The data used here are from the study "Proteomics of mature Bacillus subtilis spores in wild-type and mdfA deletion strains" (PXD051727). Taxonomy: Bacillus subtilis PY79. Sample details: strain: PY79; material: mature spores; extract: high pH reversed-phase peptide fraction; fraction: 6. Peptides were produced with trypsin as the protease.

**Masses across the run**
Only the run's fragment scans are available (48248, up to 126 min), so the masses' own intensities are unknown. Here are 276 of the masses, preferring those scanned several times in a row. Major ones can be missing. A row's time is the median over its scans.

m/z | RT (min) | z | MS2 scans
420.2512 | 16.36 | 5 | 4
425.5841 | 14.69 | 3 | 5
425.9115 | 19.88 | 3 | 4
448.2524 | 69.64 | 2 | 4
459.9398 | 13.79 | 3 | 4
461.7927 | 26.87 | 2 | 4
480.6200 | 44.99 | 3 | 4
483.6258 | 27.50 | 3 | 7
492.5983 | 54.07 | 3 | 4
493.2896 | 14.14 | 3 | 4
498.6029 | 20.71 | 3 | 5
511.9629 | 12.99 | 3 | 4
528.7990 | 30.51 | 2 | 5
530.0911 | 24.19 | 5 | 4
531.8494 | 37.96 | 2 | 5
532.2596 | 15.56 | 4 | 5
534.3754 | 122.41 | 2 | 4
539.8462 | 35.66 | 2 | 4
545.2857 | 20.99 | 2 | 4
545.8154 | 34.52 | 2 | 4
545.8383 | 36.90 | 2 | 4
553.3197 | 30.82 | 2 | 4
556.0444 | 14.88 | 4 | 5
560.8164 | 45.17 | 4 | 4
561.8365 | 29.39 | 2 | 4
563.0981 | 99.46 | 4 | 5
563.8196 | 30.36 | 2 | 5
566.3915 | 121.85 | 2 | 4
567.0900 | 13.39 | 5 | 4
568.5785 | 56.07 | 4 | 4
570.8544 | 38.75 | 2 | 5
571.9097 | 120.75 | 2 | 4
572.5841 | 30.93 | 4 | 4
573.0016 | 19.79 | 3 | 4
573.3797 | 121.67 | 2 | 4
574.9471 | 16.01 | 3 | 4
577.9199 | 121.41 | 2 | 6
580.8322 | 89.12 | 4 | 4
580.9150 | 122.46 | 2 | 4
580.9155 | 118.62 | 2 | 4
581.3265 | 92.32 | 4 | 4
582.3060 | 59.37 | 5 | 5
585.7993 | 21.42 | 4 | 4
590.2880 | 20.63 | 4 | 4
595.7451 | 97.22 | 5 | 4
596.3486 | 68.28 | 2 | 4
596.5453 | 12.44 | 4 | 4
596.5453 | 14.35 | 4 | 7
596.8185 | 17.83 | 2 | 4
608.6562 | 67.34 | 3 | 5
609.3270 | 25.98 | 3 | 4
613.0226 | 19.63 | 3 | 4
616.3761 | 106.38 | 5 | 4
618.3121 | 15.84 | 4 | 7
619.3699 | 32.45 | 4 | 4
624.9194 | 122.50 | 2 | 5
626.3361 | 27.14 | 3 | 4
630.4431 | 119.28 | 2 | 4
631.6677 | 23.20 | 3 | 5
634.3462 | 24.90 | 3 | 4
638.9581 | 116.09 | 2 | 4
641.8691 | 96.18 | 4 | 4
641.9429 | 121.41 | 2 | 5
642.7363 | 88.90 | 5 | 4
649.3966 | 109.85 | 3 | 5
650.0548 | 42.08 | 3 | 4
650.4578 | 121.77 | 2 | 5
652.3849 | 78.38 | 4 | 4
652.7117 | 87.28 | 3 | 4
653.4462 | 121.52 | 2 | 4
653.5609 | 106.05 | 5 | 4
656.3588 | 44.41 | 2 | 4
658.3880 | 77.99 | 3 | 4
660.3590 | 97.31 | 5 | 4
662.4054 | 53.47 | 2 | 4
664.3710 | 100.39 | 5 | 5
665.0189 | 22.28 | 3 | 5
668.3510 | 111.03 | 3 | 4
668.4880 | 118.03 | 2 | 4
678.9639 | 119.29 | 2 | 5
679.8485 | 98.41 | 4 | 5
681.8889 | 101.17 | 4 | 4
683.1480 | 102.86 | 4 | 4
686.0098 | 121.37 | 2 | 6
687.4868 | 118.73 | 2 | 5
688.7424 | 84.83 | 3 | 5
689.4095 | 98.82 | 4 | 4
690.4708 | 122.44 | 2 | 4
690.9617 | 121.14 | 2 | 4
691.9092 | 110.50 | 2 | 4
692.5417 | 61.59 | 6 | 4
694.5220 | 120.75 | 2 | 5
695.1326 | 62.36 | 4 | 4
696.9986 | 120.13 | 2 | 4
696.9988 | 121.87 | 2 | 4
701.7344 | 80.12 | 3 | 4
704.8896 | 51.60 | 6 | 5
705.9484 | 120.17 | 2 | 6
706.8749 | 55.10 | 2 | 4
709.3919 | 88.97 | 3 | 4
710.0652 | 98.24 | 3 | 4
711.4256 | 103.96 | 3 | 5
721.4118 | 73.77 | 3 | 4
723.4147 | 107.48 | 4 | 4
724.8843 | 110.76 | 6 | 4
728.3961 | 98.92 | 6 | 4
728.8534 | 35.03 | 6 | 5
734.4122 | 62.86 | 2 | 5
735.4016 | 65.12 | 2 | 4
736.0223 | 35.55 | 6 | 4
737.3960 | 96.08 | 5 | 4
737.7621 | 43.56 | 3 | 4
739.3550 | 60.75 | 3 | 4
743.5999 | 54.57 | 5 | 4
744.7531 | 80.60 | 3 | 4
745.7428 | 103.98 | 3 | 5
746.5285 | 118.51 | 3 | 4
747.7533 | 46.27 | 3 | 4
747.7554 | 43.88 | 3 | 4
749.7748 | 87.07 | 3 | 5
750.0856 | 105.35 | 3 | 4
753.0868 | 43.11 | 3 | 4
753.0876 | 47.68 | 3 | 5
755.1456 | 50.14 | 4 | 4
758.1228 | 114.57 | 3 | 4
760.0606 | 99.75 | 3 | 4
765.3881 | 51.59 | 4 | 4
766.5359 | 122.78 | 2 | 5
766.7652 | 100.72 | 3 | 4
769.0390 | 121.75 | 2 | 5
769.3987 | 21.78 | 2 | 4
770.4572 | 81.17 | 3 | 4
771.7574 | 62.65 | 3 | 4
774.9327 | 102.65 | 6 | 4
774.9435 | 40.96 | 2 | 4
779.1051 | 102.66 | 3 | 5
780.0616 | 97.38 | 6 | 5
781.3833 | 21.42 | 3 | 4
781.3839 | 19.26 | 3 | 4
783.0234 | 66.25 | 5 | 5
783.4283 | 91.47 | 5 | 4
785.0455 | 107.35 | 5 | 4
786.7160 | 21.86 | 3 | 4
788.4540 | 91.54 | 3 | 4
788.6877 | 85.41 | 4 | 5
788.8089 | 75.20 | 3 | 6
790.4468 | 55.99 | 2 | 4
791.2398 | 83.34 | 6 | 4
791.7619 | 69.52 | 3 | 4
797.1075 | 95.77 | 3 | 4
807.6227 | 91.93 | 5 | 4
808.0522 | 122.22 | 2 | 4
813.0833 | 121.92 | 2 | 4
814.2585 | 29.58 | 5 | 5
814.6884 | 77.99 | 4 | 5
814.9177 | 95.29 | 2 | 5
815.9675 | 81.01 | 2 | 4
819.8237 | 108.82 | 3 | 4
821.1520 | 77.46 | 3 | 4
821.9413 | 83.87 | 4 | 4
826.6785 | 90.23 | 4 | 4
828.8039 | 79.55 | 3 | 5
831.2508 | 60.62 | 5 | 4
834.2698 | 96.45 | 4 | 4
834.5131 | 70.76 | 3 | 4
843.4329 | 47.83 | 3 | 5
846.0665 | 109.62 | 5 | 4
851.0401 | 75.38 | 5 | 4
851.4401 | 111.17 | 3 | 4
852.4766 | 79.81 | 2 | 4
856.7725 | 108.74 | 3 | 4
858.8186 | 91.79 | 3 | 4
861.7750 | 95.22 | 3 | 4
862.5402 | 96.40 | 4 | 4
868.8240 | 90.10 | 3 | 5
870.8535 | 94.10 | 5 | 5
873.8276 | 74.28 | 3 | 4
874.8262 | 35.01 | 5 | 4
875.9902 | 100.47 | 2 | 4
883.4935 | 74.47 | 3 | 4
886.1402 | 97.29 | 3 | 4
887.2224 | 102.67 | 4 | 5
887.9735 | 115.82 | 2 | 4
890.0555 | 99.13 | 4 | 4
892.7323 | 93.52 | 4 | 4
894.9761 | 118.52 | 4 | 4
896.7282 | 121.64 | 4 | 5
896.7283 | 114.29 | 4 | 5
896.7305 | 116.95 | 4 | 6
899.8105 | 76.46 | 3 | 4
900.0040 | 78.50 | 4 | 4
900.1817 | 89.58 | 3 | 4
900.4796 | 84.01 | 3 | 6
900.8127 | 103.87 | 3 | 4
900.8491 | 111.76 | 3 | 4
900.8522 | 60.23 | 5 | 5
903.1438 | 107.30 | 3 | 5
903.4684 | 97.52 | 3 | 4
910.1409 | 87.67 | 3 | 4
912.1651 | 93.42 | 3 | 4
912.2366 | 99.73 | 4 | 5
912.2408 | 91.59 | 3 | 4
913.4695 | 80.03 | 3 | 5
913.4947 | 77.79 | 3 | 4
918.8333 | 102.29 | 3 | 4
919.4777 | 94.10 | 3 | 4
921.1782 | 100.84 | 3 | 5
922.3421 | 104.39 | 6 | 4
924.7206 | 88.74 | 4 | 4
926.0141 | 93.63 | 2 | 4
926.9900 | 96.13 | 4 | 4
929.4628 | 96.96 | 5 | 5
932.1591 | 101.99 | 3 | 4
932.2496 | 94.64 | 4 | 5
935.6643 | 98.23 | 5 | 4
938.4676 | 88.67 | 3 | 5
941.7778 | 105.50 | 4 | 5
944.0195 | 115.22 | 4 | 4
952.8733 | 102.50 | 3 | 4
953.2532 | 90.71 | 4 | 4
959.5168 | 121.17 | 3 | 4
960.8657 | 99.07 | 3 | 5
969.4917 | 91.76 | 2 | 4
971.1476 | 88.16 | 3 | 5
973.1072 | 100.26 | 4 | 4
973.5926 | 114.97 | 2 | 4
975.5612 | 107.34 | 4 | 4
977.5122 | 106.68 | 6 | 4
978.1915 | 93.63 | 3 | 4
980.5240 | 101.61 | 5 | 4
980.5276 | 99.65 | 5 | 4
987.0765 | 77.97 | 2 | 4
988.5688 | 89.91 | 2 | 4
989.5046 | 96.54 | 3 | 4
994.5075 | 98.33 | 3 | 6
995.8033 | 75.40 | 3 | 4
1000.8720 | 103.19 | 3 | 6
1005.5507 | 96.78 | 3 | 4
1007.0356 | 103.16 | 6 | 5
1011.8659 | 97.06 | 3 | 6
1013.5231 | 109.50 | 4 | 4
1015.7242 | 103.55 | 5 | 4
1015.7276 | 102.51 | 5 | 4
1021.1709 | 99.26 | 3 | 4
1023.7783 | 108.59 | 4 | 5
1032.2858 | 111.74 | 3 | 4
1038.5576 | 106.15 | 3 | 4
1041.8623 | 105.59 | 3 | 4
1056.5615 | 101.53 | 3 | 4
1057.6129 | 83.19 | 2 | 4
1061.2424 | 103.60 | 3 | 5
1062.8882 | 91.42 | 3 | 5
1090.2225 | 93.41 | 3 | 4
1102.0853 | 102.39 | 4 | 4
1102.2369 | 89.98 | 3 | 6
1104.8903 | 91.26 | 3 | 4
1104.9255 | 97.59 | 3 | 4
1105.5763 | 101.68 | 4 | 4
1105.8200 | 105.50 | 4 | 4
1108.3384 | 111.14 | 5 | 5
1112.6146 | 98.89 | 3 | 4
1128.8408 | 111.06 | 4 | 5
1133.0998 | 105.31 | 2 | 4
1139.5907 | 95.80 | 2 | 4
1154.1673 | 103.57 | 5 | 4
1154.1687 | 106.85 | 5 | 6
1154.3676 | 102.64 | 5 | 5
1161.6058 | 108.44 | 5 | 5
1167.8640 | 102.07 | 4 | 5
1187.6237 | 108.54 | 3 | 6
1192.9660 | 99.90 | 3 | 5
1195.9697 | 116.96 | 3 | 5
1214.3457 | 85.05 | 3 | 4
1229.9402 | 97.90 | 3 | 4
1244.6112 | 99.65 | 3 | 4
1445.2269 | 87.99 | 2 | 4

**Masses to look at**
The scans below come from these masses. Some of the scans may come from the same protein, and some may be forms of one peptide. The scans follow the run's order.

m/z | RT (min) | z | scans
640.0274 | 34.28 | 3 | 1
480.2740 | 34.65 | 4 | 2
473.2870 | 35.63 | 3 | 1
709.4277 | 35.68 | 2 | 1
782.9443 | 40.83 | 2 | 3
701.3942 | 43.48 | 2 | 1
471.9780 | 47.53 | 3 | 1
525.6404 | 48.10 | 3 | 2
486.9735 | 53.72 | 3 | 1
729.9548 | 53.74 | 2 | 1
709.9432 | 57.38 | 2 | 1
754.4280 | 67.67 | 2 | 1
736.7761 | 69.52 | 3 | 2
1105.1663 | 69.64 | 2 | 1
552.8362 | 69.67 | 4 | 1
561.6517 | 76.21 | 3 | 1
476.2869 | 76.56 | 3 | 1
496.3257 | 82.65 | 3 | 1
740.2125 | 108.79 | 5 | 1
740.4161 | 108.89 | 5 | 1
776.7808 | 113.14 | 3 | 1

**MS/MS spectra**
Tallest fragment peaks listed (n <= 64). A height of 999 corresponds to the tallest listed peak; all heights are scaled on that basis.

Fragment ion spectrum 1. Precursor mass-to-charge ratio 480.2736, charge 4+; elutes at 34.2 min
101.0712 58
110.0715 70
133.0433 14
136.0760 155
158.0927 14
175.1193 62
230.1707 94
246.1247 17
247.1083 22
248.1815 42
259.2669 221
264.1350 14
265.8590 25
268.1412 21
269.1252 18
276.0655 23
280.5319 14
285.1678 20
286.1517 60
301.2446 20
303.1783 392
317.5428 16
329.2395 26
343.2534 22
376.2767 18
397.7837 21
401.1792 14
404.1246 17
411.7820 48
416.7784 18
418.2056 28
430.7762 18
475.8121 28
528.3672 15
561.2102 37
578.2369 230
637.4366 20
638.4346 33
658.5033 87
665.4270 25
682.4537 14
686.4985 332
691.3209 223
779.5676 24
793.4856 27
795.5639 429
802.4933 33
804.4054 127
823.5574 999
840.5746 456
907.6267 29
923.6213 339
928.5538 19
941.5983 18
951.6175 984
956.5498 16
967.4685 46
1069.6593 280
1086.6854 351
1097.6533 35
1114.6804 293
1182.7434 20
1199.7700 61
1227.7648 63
Best hit: (+229.16)-VK(+229.16)HQYLIC(+57.02)DQR [almost certain]
From: Probable ATP-dependent RNA helicase YfmL (yfmL, O34750)
Identified fragments: 101.0712 = imm(Q); 110.0715 = imm(H); 133.0433 = imm(C(cam)); 136.0760 = imm(Y); 158.0927 = y1-NH3; 175.1193 = y1; 230.1707 = cleaved tag; 276.0655 = internal C(+57.02)D; 285.1678 = y2-H2O; 286.1517 = y2-NH3; 301.2446 = a1; 303.1783 = y2; 329.2395 = b1; 401.1792 = y3-NH3; 404.1246 = internal C(+57.02)DQ; 418.2056 = y3; 561.2102 = y4-NH3; 578.2369 = y4; 658.5033 = a2; 686.4985 = b2; 691.3209 = y5; 795.5639 = a3; 804.4054 = y6; 823.5574 = b3; 923.6213 = a4; 951.6175 = b4; 967.4685 = y7; 1086.6854 = a5; 1097.6533 = b5-NH3; 1114.6804 = b5; 1199.7700 = a6; 1227.7648 = b6

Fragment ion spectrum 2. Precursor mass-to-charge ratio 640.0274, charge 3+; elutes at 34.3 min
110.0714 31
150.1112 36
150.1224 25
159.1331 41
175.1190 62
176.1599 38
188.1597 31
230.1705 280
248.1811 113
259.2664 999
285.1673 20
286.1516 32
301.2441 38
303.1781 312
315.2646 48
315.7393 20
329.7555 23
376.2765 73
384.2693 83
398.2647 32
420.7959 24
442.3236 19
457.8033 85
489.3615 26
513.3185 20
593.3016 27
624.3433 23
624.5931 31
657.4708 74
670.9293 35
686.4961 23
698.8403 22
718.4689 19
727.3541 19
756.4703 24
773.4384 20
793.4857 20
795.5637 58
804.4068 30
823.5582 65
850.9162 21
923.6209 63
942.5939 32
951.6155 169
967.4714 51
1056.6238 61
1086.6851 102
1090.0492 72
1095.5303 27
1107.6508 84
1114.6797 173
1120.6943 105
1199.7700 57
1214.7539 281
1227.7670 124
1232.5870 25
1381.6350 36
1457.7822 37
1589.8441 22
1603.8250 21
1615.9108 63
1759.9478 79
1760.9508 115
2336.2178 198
The same neutral mass as scan 1, in a different charge state and at about the same time. The peaks in common include that scan's b3, b4, b5, b6, y1, y2, y6 and y7.
Best hit: (+229.16)-VK(+229.16)HQYLIC(+57.02)DQR [almost certain]
From: Probable ATP-dependent RNA helicase YfmL (yfmL, O34750)
Identified fragments: 110.0714 = imm(H); 175.1190 = y1; 230.1705 = cleaved tag; 285.1673 = y2-H2O; 286.1516 = y2-NH3; 301.2441 = a1; 303.1781 = y2; 670.9293 = b7^2+; 686.4961 = b2; 795.5637 = a3; 804.4068 = y6; 823.5582 = b3; 923.6209 = a4; 951.6155 = b4; 967.4714 = y7; 1086.6851 = a5; 1095.5303 = y8; 1114.6797 = b5; 1199.7700 = a6; 1227.7670 = b6; 1232.5870 = y9; 1589.8441 = y10; 1615.9108 = b9

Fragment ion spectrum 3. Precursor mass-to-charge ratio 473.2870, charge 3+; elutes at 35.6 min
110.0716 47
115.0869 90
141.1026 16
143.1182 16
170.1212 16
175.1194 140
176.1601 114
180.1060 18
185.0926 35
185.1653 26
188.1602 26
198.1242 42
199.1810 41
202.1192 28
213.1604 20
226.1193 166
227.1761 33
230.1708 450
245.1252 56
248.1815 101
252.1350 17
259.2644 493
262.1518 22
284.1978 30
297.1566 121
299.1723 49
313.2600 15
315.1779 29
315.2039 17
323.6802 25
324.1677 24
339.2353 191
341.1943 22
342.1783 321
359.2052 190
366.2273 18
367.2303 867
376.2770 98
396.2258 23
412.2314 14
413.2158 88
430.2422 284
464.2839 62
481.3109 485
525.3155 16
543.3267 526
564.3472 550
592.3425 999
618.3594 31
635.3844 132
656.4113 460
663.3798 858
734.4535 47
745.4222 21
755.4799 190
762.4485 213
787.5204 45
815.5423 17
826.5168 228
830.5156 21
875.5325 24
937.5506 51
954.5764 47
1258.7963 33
Best hit: (+229.16)-HPQAVILAPSR [almost certain]
From: Probable ATP-dependent RNA helicase YfmL (yfmL, O34750)
Identified fragments: 110.0716 = imm(H); 175.1194 = y1; 180.1060 = y3^2+; 185.0926 = internal PS; 185.1653 = internal VI-CO; 198.1242 = internal PQ-CO; 199.1810 = internal IL-CO; 213.1604 = internal VI; 226.1193 = internal PQ; 227.1761 = internal IL; 230.1708 = cleaved tag; 245.1252 = y2-NH3; 262.1518 = y2; 284.1978 = internal AVI; 297.1566 = internal PQA; 299.1723 = internal QAV; 323.6802 = b4-NH3^2+; 339.2353 = a1; 341.1943 = y3-H2O; 342.1783 = y3-NH3; 359.2052 = y3; 367.2303 = b1; 396.2258 = internal PQAV; 412.2314 = y4-H2O; 413.2158 = y4-NH3; 430.2422 = y4; 464.2839 = b2; 525.3155 = y5-H2O; 543.3267 = y5; 564.3472 = a3; 592.3425 = b3; 635.3844 = a4; 656.4113 = y6; 663.3798 = b4; 734.4535 = a5; 745.4222 = b5-NH3; 755.4799 = y7; 762.4485 = b5; 826.5168 = y8; 875.5325 = b6; 937.5506 = y9-NH3; 954.5764 = y9

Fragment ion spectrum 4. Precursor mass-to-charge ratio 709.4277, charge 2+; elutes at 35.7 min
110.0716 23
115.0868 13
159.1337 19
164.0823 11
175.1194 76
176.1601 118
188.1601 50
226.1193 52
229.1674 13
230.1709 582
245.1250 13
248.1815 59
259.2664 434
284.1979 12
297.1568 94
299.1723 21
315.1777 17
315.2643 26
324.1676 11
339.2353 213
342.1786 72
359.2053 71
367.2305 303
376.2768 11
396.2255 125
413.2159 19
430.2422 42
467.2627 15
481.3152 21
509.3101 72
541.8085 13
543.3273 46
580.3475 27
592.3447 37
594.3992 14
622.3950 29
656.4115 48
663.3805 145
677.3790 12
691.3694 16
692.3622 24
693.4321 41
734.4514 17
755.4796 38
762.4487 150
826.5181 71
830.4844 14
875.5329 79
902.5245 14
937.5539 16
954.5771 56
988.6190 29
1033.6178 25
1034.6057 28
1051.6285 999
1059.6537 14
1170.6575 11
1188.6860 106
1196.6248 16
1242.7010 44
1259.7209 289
The same neutral mass as scan 3, at another charge and at about the same time. Recurring here: that scan's y1, y3, y4, y5, y6, y7, y8 and y9.
Best hit: (+229.16)-HPQAVILAPSR [almost certain]
From: Probable ATP-dependent RNA helicase YfmL (yfmL, O34750)
Identified fragments: 110.0716 = imm(H); 175.1194 = y1; 226.1193 = internal PQ; 230.1709 = cleaved tag; 245.1250 = y2-NH3; 284.1979 = internal AVI; 297.1568 = internal PQA; 299.1723 = internal QAV; 339.2353 = a1; 342.1786 = y3-NH3; 359.2053 = y3; 367.2305 = b1; 396.2255 = internal PQAV; 413.2159 = y4-NH3; 430.2422 = y4; 509.3101 = internal PQAVI; 543.3273 = y5; 592.3447 = b3; 622.3950 = internal PQAVIL; 656.4115 = y6; 663.3805 = b4; 734.4514 = a5; 755.4796 = y7; 762.4487 = b5; 826.5181 = y8; 875.5329 = b6; 937.5539 = y9-NH3; 954.5771 = y9; 988.6190 = b7; 1033.6178 = y10-H2O; 1034.6057 = y10-NH3; 1051.6285 = y10; 1059.6537 = b8

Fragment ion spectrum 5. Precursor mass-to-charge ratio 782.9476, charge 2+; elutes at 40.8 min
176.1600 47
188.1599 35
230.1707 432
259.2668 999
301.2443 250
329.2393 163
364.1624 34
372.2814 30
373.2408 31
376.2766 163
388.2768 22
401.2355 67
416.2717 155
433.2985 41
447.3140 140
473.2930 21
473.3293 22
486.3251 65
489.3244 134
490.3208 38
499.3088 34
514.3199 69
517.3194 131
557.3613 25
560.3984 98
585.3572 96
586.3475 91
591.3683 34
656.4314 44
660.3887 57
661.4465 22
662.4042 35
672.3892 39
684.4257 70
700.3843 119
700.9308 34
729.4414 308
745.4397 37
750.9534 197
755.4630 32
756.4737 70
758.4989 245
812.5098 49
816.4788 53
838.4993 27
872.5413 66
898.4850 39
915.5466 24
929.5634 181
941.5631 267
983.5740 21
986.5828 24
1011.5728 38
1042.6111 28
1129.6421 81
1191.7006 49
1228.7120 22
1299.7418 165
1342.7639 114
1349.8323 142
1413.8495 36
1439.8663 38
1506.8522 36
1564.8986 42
Best hit: (+229.16)-GNLAVAM(+15.99)ATGGK(+229.16) picked at isotope +1 [highly likely]
From: UPF0719 transmembrane protein YshE (yshE, P94546)
Identified fragments: 230.1707 = cleaved tag; 373.2408 = a2; 376.2766 = y1; 401.2355 = b2; 416.2717 = y2-NH3; 433.2985 = y2; 473.2930 = y3-NH3; 486.3251 = a3; 490.3208 = y3; 514.3199 = b3; 557.3613 = a4; 585.3572 = b4; 591.3683 = y4; 656.4314 = a5; 662.4042 = y5; 684.4257 = b5; 745.4397 = y6-CH4SO; 755.4630 = b6; 816.4788 = y7-CH4SO; 838.4993 = b7-CH4SO; 915.5466 = y8-CH4SO; 986.5828 = y9-CH4SO

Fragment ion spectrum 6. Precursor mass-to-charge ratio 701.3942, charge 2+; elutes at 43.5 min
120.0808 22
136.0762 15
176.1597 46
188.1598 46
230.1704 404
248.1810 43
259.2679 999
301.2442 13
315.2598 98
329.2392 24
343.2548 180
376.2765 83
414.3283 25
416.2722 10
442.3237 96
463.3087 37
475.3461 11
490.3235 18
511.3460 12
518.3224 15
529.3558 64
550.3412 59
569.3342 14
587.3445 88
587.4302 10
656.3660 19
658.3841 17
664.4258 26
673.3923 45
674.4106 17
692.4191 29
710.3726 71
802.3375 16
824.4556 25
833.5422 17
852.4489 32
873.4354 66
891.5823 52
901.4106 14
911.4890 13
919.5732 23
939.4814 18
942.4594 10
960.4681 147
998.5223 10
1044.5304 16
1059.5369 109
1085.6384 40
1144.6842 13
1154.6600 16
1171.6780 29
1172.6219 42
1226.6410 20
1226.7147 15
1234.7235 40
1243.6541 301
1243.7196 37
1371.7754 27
Best hit: (+229.16)-LVSYC(+57.02)SSK(+229.16) [almost certain]
From: Fructose-1,6-bisphosphatase class 3 (fbp, Q45597)
Identified fragments: 136.0762 = imm(Y); 230.1704 = cleaved tag; 315.2598 = a1; 343.2548 = b1; 376.2765 = y1; 414.3283 = a2; 442.3237 = b2; 463.3087 = y2; 511.3460 = b3-H2O; 529.3558 = b3; 550.3412 = y3; 664.4258 = a4; 674.4106 = b4-H2O; 692.4191 = b4; 710.3726 = y4; 824.4556 = a5; 852.4489 = b5; 873.4354 = y5; 911.4890 = a6; 939.4814 = b6; 942.4594 = y6-H2O; 960.4681 = y6; 1059.5369 = y7

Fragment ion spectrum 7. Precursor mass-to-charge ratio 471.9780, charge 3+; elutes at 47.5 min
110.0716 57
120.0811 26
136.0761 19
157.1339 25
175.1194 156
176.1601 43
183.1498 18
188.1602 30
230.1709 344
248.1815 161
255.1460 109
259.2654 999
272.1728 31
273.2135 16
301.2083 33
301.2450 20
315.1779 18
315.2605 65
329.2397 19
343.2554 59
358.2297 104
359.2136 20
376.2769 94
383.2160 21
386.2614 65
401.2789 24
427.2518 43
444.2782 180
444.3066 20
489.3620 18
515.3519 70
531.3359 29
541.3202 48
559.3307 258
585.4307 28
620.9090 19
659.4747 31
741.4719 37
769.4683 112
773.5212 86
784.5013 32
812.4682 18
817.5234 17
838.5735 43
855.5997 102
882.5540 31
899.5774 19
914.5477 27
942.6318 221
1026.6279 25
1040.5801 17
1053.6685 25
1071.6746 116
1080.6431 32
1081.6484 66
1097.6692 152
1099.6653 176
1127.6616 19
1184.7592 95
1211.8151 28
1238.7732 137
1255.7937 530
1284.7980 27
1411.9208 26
Best hit: (+229.16)-LESPIIK(+229.16)R [almost certain]
From: Fructose-1,6-bisphosphatase class 3 (fbp, Q45597)
Identified fragments: 175.1194 = y1; 230.1709 = cleaved tag; 315.2605 = a1; 343.2554 = b1; 444.3066 = a2; 515.3519 = y2-NH3; 531.3359 = a3; 541.3202 = b3-H2O; 559.3307 = b3; 741.4719 = a5; 769.4683 = b5; 838.5735 = y5-NH3; 855.5997 = y5; 882.5540 = b6; 942.6318 = y6; 1053.6685 = y7-H2O; 1071.6746 = y7

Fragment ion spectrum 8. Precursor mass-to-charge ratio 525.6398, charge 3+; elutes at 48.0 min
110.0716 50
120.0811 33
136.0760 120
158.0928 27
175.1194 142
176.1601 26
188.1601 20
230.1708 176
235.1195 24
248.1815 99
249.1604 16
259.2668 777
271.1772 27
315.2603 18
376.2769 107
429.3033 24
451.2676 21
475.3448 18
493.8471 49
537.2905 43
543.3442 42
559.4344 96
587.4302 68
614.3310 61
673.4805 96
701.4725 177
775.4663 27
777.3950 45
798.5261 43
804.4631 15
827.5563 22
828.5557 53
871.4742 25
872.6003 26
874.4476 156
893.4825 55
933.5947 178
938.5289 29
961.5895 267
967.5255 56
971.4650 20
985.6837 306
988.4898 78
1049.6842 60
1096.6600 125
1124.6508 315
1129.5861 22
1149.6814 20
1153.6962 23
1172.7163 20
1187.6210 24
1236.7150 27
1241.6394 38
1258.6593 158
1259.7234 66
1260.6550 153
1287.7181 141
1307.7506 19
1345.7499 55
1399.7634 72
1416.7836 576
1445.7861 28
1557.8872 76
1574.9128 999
Best hit: (+229.16)-K(+229.16)NPYYYLR [almost certain]
From: Fructose-1,6-bisphosphatase class 3 (fbp, Q45597)
Identified fragments: 136.0760 = imm(Y); 158.0928 = y1-NH3; 175.1194 = y1; 230.1708 = cleaved tag; 271.1772 = y2-NH3; 451.2676 = y3; 559.4344 = a1; 587.4302 = b1; 614.3310 = y4; 673.4805 = a2; 701.4725 = b2; 777.3950 = y5; 798.5261 = b3; 874.4476 = y6; 933.5947 = a4; 961.5895 = b4; 971.4650 = y7-NH3; 988.4898 = y7; 1096.6600 = a5; 1124.6508 = b5; 1259.7234 = a6; 1287.7181 = b6; 1574.9128 = precursor

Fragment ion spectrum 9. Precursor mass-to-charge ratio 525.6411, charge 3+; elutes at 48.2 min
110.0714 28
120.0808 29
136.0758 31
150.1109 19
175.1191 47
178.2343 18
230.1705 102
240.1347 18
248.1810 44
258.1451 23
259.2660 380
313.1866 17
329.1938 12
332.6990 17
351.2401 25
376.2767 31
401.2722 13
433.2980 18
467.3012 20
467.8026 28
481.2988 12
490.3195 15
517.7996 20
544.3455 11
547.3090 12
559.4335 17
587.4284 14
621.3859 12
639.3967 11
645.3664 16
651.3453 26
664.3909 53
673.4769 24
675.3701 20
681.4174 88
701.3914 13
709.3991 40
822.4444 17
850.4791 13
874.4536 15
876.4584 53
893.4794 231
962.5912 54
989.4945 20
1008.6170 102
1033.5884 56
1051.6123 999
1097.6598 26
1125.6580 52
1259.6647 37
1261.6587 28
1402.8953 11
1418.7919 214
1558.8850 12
Same precursor as scan 8 and at about the same time. Shared peaks include that scan's b1, y1 and y6.
Best hit: (+229.16)-K(+229.16)NPYYYLR [highly likely]
From: Fructose-1,6-bisphosphatase class 3 (fbp, Q45597)
Identified fragments: 136.0758 = imm(Y); 175.1191 = y1; 230.1705 = cleaved tag; 351.2401 = b2^2+; 481.2988 = b4^2+; 559.4335 = a1; 587.4284 = b1; 673.4769 = a2; 874.4536 = y6

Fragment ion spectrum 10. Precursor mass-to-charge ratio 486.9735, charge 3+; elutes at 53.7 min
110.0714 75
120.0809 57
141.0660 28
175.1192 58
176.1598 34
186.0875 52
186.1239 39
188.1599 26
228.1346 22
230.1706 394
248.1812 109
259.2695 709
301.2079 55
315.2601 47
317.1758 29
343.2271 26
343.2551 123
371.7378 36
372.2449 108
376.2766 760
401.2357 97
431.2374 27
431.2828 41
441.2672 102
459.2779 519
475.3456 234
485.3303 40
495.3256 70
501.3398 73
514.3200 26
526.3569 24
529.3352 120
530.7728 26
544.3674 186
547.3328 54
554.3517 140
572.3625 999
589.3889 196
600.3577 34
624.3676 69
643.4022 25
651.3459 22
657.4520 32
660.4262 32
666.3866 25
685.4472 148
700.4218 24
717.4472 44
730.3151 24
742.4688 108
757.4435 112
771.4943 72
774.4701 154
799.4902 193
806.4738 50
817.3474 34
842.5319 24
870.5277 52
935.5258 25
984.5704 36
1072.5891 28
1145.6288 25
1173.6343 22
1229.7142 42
Best hit: (+229.16)-AASLIGGANVK(+229.16) [almost certain]
From: Probable ATP-dependent RNA helicase YfmL (yfmL, O34750)
Identified fragments: 186.0875 = internal AN; 228.1346 = internal IGG; 230.1706 = cleaved tag; 301.2079 = b1; 372.2449 = b2; 376.2766 = y1; 431.2828 = a3; 441.2672 = b3-H2O; 459.2779 = b3; 475.3456 = y2; 544.3674 = a4; 554.3517 = b4-H2O; 572.3625 = b4; 589.3889 = y3; 643.4022 = y4-NH3; 657.4520 = a5; 660.4262 = y4; 685.4472 = b5; 700.4218 = y5-NH3; 717.4472 = y5; 742.4688 = b6; 757.4435 = y6-NH3; 771.4943 = a7; 774.4701 = y6; 799.4902 = b7; 842.5319 = a8; 870.5277 = b8; 984.5704 = b9

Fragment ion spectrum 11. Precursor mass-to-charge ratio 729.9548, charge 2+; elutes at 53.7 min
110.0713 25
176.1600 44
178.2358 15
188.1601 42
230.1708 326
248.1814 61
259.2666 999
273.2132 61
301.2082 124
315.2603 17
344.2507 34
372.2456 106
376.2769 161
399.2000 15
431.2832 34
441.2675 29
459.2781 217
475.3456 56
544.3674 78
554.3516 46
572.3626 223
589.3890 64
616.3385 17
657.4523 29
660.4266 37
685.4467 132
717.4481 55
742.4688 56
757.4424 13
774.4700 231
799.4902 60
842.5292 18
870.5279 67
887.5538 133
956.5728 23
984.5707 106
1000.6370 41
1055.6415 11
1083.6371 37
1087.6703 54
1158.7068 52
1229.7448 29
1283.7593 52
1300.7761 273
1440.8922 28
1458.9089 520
The same neutral mass as scan 10, in a different charge state and at about the same time. The peaks in common include that scan's b8, b9, y1, y2, y3, y4, y5 and y6.
Best hit: (+229.16)-AASLIGGANVK(+229.16) [almost certain]
From: Probable ATP-dependent RNA helicase YfmL (yfmL, O34750)
Identified fragments: 230.1708 = cleaved tag; 273.2132 = a1; 301.2082 = b1; 344.2507 = a2; 372.2456 = b2; 376.2769 = y1; 431.2832 = a3; 441.2675 = b3-H2O; 459.2781 = b3; 475.3456 = y2; 544.3674 = a4; 554.3516 = b4-H2O; 572.3626 = b4; 589.3890 = y3; 657.4523 = a5; 660.4266 = y4; 685.4467 = b5; 717.4481 = y5; 742.4688 = b6; 757.4424 = y6-NH3; 774.4700 = y6; 799.4902 = b7; 842.5292 = a8; 870.5279 = b8; 887.5538 = y7; 956.5728 = a9; 984.5707 = b9; 1000.6370 = y8; 1055.6415 = a10; 1083.6371 = b10; 1087.6703 = y9; 1158.7068 = y10; 1458.9089 = precursor

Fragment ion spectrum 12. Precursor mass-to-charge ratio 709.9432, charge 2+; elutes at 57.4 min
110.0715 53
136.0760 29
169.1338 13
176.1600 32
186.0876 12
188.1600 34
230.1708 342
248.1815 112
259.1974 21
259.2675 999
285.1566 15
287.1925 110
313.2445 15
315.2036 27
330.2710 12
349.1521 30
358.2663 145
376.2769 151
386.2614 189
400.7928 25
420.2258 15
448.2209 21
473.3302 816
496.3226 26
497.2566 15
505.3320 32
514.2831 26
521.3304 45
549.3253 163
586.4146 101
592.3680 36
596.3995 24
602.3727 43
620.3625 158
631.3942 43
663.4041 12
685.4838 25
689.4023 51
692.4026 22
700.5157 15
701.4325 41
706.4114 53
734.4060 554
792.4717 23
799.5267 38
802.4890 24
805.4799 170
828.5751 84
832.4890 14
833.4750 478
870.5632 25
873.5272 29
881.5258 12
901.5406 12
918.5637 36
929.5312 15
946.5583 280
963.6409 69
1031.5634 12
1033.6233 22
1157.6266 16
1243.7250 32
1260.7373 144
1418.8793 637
Best hit: (+229.16)-GVYANVIPK(+229.16) [almost certain]
From: FMN-dependent NADPH-azoreductase (azr, O07529)
Identified fragments: 136.0760 = imm(Y); 186.0876 = internal AN; 230.1708 = cleaved tag; 259.1974 = a1; 285.1566 = internal ANV; 287.1925 = b1; 349.1521 = internal YAN; 358.2663 = a2; 376.2769 = y1; 386.2614 = b2; 448.2209 = internal VYAN; 473.3302 = y2; 521.3304 = a3; 549.3253 = b3; 586.4146 = y3; 592.3680 = a4; 620.3625 = b4; 685.4838 = y4; 701.4325 = precursor-NH3^2+; 706.4114 = a5; 734.4060 = b5; 799.5267 = y5; 805.4799 = a6; 833.4750 = b6; 870.5632 = y6; 918.5637 = a7; 929.5312 = b7-NH3; 946.5583 = b7; 1033.6233 = y7; 1418.8793 = precursor

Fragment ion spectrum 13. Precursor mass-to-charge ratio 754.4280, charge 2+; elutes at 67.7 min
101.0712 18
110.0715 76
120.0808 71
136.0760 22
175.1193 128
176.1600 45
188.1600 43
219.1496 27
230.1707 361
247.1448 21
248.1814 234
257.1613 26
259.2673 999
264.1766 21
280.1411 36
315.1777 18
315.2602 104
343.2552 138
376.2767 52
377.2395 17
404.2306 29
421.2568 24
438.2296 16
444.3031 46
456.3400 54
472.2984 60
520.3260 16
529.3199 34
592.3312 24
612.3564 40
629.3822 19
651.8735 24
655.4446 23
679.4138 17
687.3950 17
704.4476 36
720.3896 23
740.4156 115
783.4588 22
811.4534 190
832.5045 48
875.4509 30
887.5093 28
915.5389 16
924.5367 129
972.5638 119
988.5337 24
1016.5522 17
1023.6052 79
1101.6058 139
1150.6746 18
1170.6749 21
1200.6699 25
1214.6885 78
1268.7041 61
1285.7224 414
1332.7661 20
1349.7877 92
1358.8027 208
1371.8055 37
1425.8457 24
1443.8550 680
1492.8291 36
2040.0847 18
Best hit: (+229.16)-LEGM(+15.99)QALVFVR [highly likely]
From: Probable ATP-dependent RNA helicase YfmL (yfmL, O34750)
Identified fragments: 101.0712 = imm(Q); 120.0808 = imm(F); 175.1193 = y1; 230.1707 = cleaved tag; 257.1613 = y2-NH3; 315.2602 = a1; 343.2552 = b1; 404.2306 = y3-NH3; 421.2568 = y3; 444.3031 = a2; 472.2984 = b2; 520.3260 = y4; 529.3199 = b3; 612.3564 = b4-CH4SO; 704.4476 = y6; 740.4156 = b5-CH4SO; 811.4534 = b6-CH4SO; 832.5045 = y7; 875.4509 = b6; 915.5389 = y8-CH4SO; 924.5367 = b7-CH4SO; 972.5638 = y9-CH4SO; 988.5337 = b7; 1023.6052 = b8-CH4SO; 1101.6058 = y10-CH4SO; 1170.6749 = b9-CH4SO

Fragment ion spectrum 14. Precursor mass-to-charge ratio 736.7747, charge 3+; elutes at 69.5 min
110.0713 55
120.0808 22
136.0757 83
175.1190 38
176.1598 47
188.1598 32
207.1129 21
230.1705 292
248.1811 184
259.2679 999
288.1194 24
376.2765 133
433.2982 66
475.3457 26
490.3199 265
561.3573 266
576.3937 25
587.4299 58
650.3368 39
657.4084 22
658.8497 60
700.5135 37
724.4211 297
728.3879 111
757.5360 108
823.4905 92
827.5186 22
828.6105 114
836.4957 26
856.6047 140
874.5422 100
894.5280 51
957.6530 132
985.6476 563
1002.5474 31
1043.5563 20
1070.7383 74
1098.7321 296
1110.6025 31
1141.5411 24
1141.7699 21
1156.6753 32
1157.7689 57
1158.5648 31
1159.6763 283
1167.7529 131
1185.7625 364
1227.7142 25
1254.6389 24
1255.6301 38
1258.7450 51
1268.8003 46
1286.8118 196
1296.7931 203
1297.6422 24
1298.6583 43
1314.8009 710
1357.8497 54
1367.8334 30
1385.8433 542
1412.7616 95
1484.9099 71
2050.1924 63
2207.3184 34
Best hit: (+229.16)-K(+229.16)LGVELSEAVYAGGK(+229.16) [highly likely]
From: Probable ATP-dependent RNA helicase YfmL (yfmL, O34750)
Identified fragments: 136.0757 = imm(Y); 230.1705 = cleaved tag; 288.1194 = internal SEA; 376.2765 = y1; 433.2982 = y2; 490.3199 = y3; 561.3573 = y4; 587.4299 = b1; 700.5135 = b2; 724.4211 = y5; 757.5360 = b3; 823.4905 = y6; 828.6105 = a4; 856.6047 = b4; 894.5280 = y7; 957.6530 = a5; 985.6476 = b5; 1070.7383 = a6; 1098.7321 = b6; 1110.6025 = y9; 1157.7689 = a7; 1167.7529 = b7-H2O; 1185.7625 = b7; 1286.8118 = a8; 1296.7931 = b8-H2O; 1314.8009 = b8; 1357.8497 = a9; 1367.8334 = b9-H2O; 1385.8433 = b9; 1484.9099 = b10

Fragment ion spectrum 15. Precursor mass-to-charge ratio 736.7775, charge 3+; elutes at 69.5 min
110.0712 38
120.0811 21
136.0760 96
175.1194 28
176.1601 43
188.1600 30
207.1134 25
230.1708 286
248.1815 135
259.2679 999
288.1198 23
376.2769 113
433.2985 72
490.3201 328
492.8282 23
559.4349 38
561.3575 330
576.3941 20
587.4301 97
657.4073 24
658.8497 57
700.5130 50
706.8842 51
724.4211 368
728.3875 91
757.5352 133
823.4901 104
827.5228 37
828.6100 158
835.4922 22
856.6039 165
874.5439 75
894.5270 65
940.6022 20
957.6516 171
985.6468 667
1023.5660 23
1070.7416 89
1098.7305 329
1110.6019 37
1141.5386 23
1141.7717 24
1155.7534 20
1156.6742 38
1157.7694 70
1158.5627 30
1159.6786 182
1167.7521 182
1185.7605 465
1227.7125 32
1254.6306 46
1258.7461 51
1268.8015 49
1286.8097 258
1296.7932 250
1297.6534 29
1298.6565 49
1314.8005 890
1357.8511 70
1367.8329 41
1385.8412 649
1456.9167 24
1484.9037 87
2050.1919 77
The same precursor as scan 14 and at about the same time. The peaks in common include that scan's y1, y2, y3, y4, y5, y6, y7 and y9.
Best hit: (+229.16)-K(+229.16)LGVELSEAVYAGGK(+229.16) [almost certain]
From: Probable ATP-dependent RNA helicase YfmL (yfmL, O34750)
Identified fragments: 136.0760 = imm(Y); 230.1708 = cleaved tag; 288.1198 = internal SEA; 376.2769 = y1; 433.2985 = y2; 490.3201 = y3; 559.4349 = a1; 561.3575 = y4; 587.4301 = b1; 700.5130 = b2; 724.4211 = y5; 757.5352 = b3; 823.4901 = y6; 828.6100 = a4; 856.6039 = b4; 894.5270 = y7; 957.6516 = a5; 985.6468 = b5; 1023.5660 = y8; 1070.7416 = a6; 1098.7305 = b6; 1110.6019 = y9; 1157.7694 = a7; 1167.7521 = b7-H2O; 1185.7605 = b7; 1286.8097 = a8; 1296.7932 = b8-H2O; 1314.8005 = b8; 1357.8511 = a9; 1367.8329 = b9-H2O; 1385.8412 = b9; 1456.9167 = a10; 1484.9037 = b10

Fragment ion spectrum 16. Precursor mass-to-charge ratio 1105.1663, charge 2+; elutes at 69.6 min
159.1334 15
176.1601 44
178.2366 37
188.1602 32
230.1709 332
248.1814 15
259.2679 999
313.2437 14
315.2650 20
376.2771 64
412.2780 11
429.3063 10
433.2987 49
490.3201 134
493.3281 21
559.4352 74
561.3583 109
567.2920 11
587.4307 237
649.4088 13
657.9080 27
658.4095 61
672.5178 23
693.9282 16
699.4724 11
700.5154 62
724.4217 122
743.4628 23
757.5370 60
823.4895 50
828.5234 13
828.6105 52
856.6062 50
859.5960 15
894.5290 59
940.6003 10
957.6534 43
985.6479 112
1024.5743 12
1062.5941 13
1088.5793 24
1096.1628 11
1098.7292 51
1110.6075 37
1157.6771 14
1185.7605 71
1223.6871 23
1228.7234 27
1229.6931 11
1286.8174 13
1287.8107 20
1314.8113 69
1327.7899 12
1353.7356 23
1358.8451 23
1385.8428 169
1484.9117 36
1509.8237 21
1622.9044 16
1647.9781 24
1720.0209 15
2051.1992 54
Best hit: (+229.16)-K(+229.16)LGVELSEAVYAGGK(+229.16) picked at isotope +1 [almost certain]
From: Probable ATP-dependent RNA helicase YfmL (yfmL, O34750)
Identified fragments: 230.1709 = cleaved tag; 376.2771 = y1; 433.2987 = y2; 490.3201 = y3; 559.4352 = a1; 561.3583 = y4; 587.4307 = b1; 657.9080 = b8^2+; 658.4095 = b8^2+ isotope; 672.5178 = a2; 700.5154 = b2; 724.4217 = y5; 757.5370 = b3; 823.4895 = y6; 828.6105 = a4; 856.6062 = b4; 894.5290 = y7; 957.6534 = a5; 985.6479 = b5; 1096.1628 = precursor-NH3^2+; 1098.7292 = b6; 1110.6075 = y9; 1185.7605 = b7; 1223.6871 = y10; 1286.8174 = a8; 1287.8107 = a8 isotope; 1314.8113 = b8; 1385.8428 = b9; 1484.9117 = b10; 1647.9781 = b11

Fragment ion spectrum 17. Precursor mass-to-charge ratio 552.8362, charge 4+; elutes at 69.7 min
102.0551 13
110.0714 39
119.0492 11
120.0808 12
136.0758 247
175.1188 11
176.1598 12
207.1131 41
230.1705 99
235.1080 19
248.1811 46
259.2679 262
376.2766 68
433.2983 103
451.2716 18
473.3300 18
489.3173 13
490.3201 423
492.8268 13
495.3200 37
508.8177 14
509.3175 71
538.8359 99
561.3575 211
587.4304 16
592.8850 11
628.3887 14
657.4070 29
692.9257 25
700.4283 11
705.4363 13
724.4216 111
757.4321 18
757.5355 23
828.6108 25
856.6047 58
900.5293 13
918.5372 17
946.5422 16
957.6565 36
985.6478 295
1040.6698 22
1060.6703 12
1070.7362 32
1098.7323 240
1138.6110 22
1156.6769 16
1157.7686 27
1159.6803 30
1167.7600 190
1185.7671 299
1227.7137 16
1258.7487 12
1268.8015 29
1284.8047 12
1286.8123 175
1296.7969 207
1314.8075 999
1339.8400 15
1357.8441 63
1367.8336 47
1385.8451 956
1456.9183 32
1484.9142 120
The same neutral mass as scan 15, in a different charge state and at about the same time. The peaks in common include that scan's b8, b9, b10, y1, y2, y3, y4 and y5.
Best hit: (+229.16)-K(+229.16)LGVELSEAVYAGGK(+229.16) [almost certain]
From: Probable ATP-dependent RNA helicase YfmL (yfmL, O34750)
Identified fragments: 102.0551 = imm(E); 136.0758 = imm(Y); 207.1131 = internal YA-CO; 230.1705 = cleaved tag; 235.1080 = internal YA; 376.2766 = y1; 433.2983 = y2; 490.3201 = y3; 561.3575 = y4; 587.4304 = b1; 724.4216 = y5; 757.5355 = b3; 828.6108 = a4; 856.6047 = b4; 957.6565 = a5; 985.6478 = b5; 1070.7362 = a6; 1098.7323 = b6; 1157.7686 = a7; 1167.7600 = b7-H2O; 1185.7671 = b7; 1286.8123 = a8; 1296.7969 = b8-H2O; 1314.8075 = b8; 1357.8441 = a9; 1367.8336 = b9-H2O; 1385.8451 = b9; 1456.9183 = a10; 1484.9142 = b10

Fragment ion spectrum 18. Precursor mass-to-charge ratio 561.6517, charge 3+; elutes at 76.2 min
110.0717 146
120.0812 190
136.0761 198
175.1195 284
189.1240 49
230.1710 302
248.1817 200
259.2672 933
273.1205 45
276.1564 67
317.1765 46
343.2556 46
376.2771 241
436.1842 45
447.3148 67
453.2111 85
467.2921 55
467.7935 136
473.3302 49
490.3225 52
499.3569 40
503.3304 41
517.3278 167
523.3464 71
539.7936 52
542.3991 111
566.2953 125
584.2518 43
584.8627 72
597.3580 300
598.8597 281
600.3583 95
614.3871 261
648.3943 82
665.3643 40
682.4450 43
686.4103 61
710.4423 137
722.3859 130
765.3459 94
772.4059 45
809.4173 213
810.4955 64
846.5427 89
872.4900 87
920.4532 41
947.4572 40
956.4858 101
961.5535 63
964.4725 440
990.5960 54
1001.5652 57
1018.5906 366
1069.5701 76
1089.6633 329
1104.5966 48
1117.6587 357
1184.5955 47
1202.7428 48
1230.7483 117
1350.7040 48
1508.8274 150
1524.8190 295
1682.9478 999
Best hit: (+229.16)-IRDIFSGVIYDR [almost certain]
From: Fructose-1,6-bisphosphatase class 3 (fbp, Q45597)
Identified fragments: 120.0812 = imm(F); 136.0761 = imm(Y); 175.1195 = y1; 230.1710 = cleaved tag; 273.1205 = y2-NH3; 343.2556 = b1; 436.1842 = y3-NH3; 453.2111 = y3; 499.3569 = b2; 566.2953 = y4; 597.3580 = b3-NH3; 614.3871 = b3; 665.3643 = y5; 710.4423 = b4-NH3; 722.3859 = y6; 809.4173 = y7; 956.4858 = y8; 990.5960 = a7; 1001.5652 = b7-NH3; 1018.5906 = b7; 1069.5701 = y9; 1089.6633 = a8; 1117.6587 = b8; 1184.5955 = y10; 1202.7428 = a9; 1230.7483 = b9; 1508.8274 = b11; 1682.9478 = precursor

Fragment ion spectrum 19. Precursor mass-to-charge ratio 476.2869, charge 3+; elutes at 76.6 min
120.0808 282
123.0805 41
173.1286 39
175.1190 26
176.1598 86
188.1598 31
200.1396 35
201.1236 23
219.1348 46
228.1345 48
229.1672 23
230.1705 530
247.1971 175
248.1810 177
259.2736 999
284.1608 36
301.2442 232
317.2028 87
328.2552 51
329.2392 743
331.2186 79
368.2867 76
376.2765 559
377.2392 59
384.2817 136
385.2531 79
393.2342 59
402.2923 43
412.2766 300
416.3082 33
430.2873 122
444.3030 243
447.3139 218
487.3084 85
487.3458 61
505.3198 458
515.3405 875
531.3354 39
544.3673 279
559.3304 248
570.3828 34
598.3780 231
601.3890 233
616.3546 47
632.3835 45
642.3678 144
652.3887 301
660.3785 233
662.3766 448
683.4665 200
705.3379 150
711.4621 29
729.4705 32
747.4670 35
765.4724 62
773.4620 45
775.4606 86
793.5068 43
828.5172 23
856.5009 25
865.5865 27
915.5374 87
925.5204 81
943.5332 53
Best hit: (+229.16)-TLAM(+15.99)IFEK(+229.16) [highly likely]
From: Ornithine carbamoyltransferase (argF, P18186)
Identified fragments: 120.0808 = imm(F); 230.1705 = cleaved tag; 331.2186 = b1; 376.2765 = y1; 416.3082 = a2; 444.3030 = b2; 487.3084 = y2-H2O; 487.3458 = a3; 505.3198 = y2; 515.3405 = b3; 598.3780 = b4-CH4SO; 652.3887 = y3; 662.3766 = b4; 711.4621 = b5-CH4SO; 747.4670 = y4-H2O; 765.4724 = y4; 775.4606 = b5

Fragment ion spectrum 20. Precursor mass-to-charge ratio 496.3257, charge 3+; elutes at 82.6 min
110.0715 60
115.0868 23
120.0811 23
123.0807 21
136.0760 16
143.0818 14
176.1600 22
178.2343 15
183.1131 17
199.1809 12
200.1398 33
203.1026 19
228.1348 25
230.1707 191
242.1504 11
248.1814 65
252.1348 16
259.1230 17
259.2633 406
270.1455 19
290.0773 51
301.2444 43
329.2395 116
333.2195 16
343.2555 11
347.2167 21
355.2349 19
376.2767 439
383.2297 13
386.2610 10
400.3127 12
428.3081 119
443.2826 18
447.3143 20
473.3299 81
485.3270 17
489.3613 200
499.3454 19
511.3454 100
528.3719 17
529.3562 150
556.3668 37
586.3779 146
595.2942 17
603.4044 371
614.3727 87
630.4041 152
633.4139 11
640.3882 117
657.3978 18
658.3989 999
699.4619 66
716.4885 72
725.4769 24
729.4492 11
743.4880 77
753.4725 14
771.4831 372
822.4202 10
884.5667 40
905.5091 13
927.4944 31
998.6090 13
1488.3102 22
Best hit: (+229.16)-VVTEIINLK(+229.16) [almost certain]
From: Fructose-1,6-bisphosphatase class 3 (fbp, Q45597)
Identified fragments: 200.1398 = internal IN-CO; 228.1348 = internal IN; 230.1707 = cleaved tag; 301.2444 = a1; 329.2395 = b1; 376.2767 = y1; 400.3127 = a2; 428.3081 = b2; 489.3613 = y2; 511.3454 = b3-H2O; 529.3562 = b3; 586.3779 = y3-NH3; 603.4044 = y3; 630.4041 = a4; 640.3882 = b4-H2O; 658.3989 = b4; 699.4619 = y4-NH3; 716.4885 = y4; 743.4880 = a5; 753.4725 = b5-H2O; 771.4831 = b5; 884.5667 = b6; 998.6090 = b7

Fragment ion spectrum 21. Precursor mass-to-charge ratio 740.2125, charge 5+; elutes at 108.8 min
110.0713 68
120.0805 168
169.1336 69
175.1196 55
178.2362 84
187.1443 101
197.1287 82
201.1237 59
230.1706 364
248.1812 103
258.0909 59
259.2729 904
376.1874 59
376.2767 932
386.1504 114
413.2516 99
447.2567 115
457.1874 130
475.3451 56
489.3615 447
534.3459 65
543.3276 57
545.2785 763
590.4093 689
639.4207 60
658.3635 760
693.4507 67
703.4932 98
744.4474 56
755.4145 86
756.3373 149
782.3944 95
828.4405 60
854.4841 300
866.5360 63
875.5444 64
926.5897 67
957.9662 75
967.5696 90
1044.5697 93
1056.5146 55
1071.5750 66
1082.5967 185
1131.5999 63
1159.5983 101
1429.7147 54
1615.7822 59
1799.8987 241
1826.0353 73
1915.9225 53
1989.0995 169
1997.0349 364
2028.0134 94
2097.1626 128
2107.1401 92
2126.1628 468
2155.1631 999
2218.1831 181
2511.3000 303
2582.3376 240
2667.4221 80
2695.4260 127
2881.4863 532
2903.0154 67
Best hit: (+229.16)-EADIPVIN(+0.98)GLTDK(+229.16)YHPC(+57.02)QALADLLTIK(+229.16) [almost certain]
From: Ornithine carbamoyltransferase (argF, P18186)
Identified fragments: 110.0713 = imm(H); 169.1336 = internal PV-CO; 197.1287 = internal PV; 230.1706 = cleaved tag; 258.0909 = internal PC(+57.02); 376.2767 = y1; 386.1504 = internal PC(+57.02)Q; 457.1874 = internal PC(+57.02)QA; 489.3615 = y2; 545.2785 = b3; 590.4093 = y3; 658.3635 = b4; 703.4932 = y4; 755.4145 = b5; 854.4841 = b6; 967.5696 = b7; 1082.5967 = b8; 1826.0353 = b13; 1989.0995 = b14; 2126.1628 = b15; 2511.3000 = b18; 2582.3376 = b19; 2667.4221 = a20; 2695.4260 = b20; 2881.4863 = b22

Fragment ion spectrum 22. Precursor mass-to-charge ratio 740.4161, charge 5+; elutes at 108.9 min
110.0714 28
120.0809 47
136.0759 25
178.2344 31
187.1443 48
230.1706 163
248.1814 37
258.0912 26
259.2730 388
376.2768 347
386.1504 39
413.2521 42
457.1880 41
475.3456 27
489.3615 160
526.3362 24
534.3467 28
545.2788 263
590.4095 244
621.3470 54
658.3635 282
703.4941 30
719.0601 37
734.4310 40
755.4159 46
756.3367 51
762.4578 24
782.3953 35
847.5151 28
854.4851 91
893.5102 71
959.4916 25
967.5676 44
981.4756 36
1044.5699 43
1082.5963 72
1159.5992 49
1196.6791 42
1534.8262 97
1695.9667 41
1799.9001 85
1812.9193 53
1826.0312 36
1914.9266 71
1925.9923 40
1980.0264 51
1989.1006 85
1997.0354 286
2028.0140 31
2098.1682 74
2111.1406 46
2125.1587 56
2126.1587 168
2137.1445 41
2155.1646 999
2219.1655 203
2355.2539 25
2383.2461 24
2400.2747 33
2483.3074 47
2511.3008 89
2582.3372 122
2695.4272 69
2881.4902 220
Best hit: (+229.16)-EADIPVIN(+0.98)GLTDK(+229.16)YHPC(+57.02)QALADLLTIK(+229.16) picked at isotope +1 [highly likely]
From: Ornithine carbamoyltransferase (argF, P18186)
Identified fragments: 110.0714 = imm(H); 136.0759 = imm(Y); 230.1706 = cleaved tag; 376.2768 = y1; 386.1504 = internal PC(+57.02)Q; 457.1880 = internal PC(+57.02)QA; 489.3615 = y2; 545.2788 = b3; 590.4095 = y3; 658.3635 = b4; 703.4941 = y4; 755.4159 = b5; 854.4851 = b6; 967.5676 = b7; 1082.5963 = b8; 1826.0312 = b13; 1989.1006 = b14; 2098.1682 = a15; 2126.1587 = b15; 2355.2539 = a17; 2383.2461 = b17; 2483.3074 = a18; 2511.3008 = b18; 2582.3372 = b19; 2695.4272 = b20; 2881.4902 = b22

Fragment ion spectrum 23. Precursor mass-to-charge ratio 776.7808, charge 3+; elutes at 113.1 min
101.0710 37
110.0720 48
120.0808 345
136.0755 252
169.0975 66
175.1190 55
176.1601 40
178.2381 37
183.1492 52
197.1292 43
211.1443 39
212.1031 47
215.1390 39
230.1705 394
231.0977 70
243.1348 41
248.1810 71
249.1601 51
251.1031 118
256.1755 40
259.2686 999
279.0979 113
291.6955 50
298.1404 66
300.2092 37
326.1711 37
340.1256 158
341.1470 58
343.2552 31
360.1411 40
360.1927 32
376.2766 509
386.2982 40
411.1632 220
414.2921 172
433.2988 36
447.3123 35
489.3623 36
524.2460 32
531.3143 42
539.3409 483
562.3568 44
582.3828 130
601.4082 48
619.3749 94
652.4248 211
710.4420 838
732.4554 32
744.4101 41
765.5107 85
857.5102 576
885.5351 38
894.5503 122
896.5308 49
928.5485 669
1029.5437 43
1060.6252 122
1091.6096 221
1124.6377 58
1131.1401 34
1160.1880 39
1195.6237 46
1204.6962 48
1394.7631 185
Best hit: (+229.16)-ALPAQFAYITEELLYK(+229.16) [almost certain]
From: Fructose-1,6-bisphosphatase class 3 (fbp, Q45597)
Identified fragments: 101.0710 = imm(Q); 120.0808 = imm(F); 136.0755 = imm(Y); 169.0975 = internal PA; 183.1492 = internal LP-CO; 197.1292 = internal IT-H2O; 211.1443 = internal LP; 215.1390 = internal IT; 230.1705 = cleaved tag; 231.0977 = internal TE; 243.1348 = internal EL; 360.1411 = internal TEE; 376.2766 = y1; 386.2982 = a2; 414.2921 = b2; 539.3409 = y2; 582.3828 = b4; 652.4248 = y3; 710.4420 = b5; 765.5107 = y4; 857.5102 = b6; 894.5503 = y5; 928.5485 = b7; 1091.6096 = b8; 1124.6377 = y7; 1204.6962 = b9

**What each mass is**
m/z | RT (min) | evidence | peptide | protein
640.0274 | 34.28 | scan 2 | (+229.16)-VK(+229.16)HQYLIC(+57.02)DQR | yfmL
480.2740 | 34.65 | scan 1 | (+229.16)-VK(+229.16)HQYLIC(+57.02)DQR | yfmL
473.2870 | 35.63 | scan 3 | (+229.16)-HPQAVILAPSR | yfmL
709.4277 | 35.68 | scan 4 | (+229.16)-HPQAVILAPSR | yfmL
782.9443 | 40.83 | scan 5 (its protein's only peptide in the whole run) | (+229.16)-GNLAVAM(+15.99)ATGGK(+229.16) picked at isotope +1 | yshE (rests on one peptide)
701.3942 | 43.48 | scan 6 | (+229.16)-LVSYC(+57.02)SSK(+229.16) | fbp
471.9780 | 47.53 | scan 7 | (+229.16)-LESPIIK(+229.16)R | fbp
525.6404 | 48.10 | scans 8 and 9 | (+229.16)-K(+229.16)NPYYYLR | fbp
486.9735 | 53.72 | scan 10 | (+229.16)-AASLIGGANVK(+229.16) | yfmL
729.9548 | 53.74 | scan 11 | (+229.16)-AASLIGGANVK(+229.16) | yfmL
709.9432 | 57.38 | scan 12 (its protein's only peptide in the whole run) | (+229.16)-GVYANVIPK(+229.16) | azr (rests on one peptide)
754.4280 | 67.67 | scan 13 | (+229.16)-LEGM(+15.99)QALVFVR | yfmL
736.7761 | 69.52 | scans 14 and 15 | (+229.16)-K(+229.16)LGVELSEAVYAGGK(+229.16) | yfmL
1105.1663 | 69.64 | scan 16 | (+229.16)-K(+229.16)LGVELSEAVYAGGK(+229.16) picked at isotope +1 | yfmL
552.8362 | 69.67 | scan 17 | (+229.16)-K(+229.16)LGVELSEAVYAGGK(+229.16) | yfmL
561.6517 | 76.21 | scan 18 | (+229.16)-IRDIFSGVIYDR | fbp
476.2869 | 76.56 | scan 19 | (+229.16)-TLAM(+15.99)IFEK(+229.16) | argF
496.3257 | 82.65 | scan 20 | (+229.16)-VVTEIINLK(+229.16) | fbp
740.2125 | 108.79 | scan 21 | (+229.16)-EADIPVIN(+0.98)GLTDK(+229.16)YHPC(+57.02)QALADLLTIK(+229.16) | argF
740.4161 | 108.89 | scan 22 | (+229.16)-EADIPVIN(+0.98)GLTDK(+229.16)YHPC(+57.02)QALADLLTIK(+229.16) picked at isotope +1 | argF
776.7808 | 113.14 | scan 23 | (+229.16)-ALPAQFAYITEELLYK(+229.16) | fbp

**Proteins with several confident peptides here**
- Scans 1, 2, 3, 4, 10, 11, 13, 14, 15, 16 and 17: 5 peptides of Probable ATP-dependent RNA helicase YfmL (yfmL, O34750). These scans cover residues 72-82, 103-113, 217-227, 239-249 and 358-372 of its 376 residues.
- Scans 6, 7, 8, 9, 18, 20 and 23: 6 peptides of Fructose-1,6-bisphosphatase class 3 (fbp, Q45597). These scans cover residues 19-27, 65-76, 119-126, 135-150, 312-319 and 498-505 of its 641 residues.
- Scans 19, 21 and 22: 2 peptides of Ornithine carbamoyltransferase (argF, P18186). These scans cover residues 48-55 and 121-147 of its 319 residues.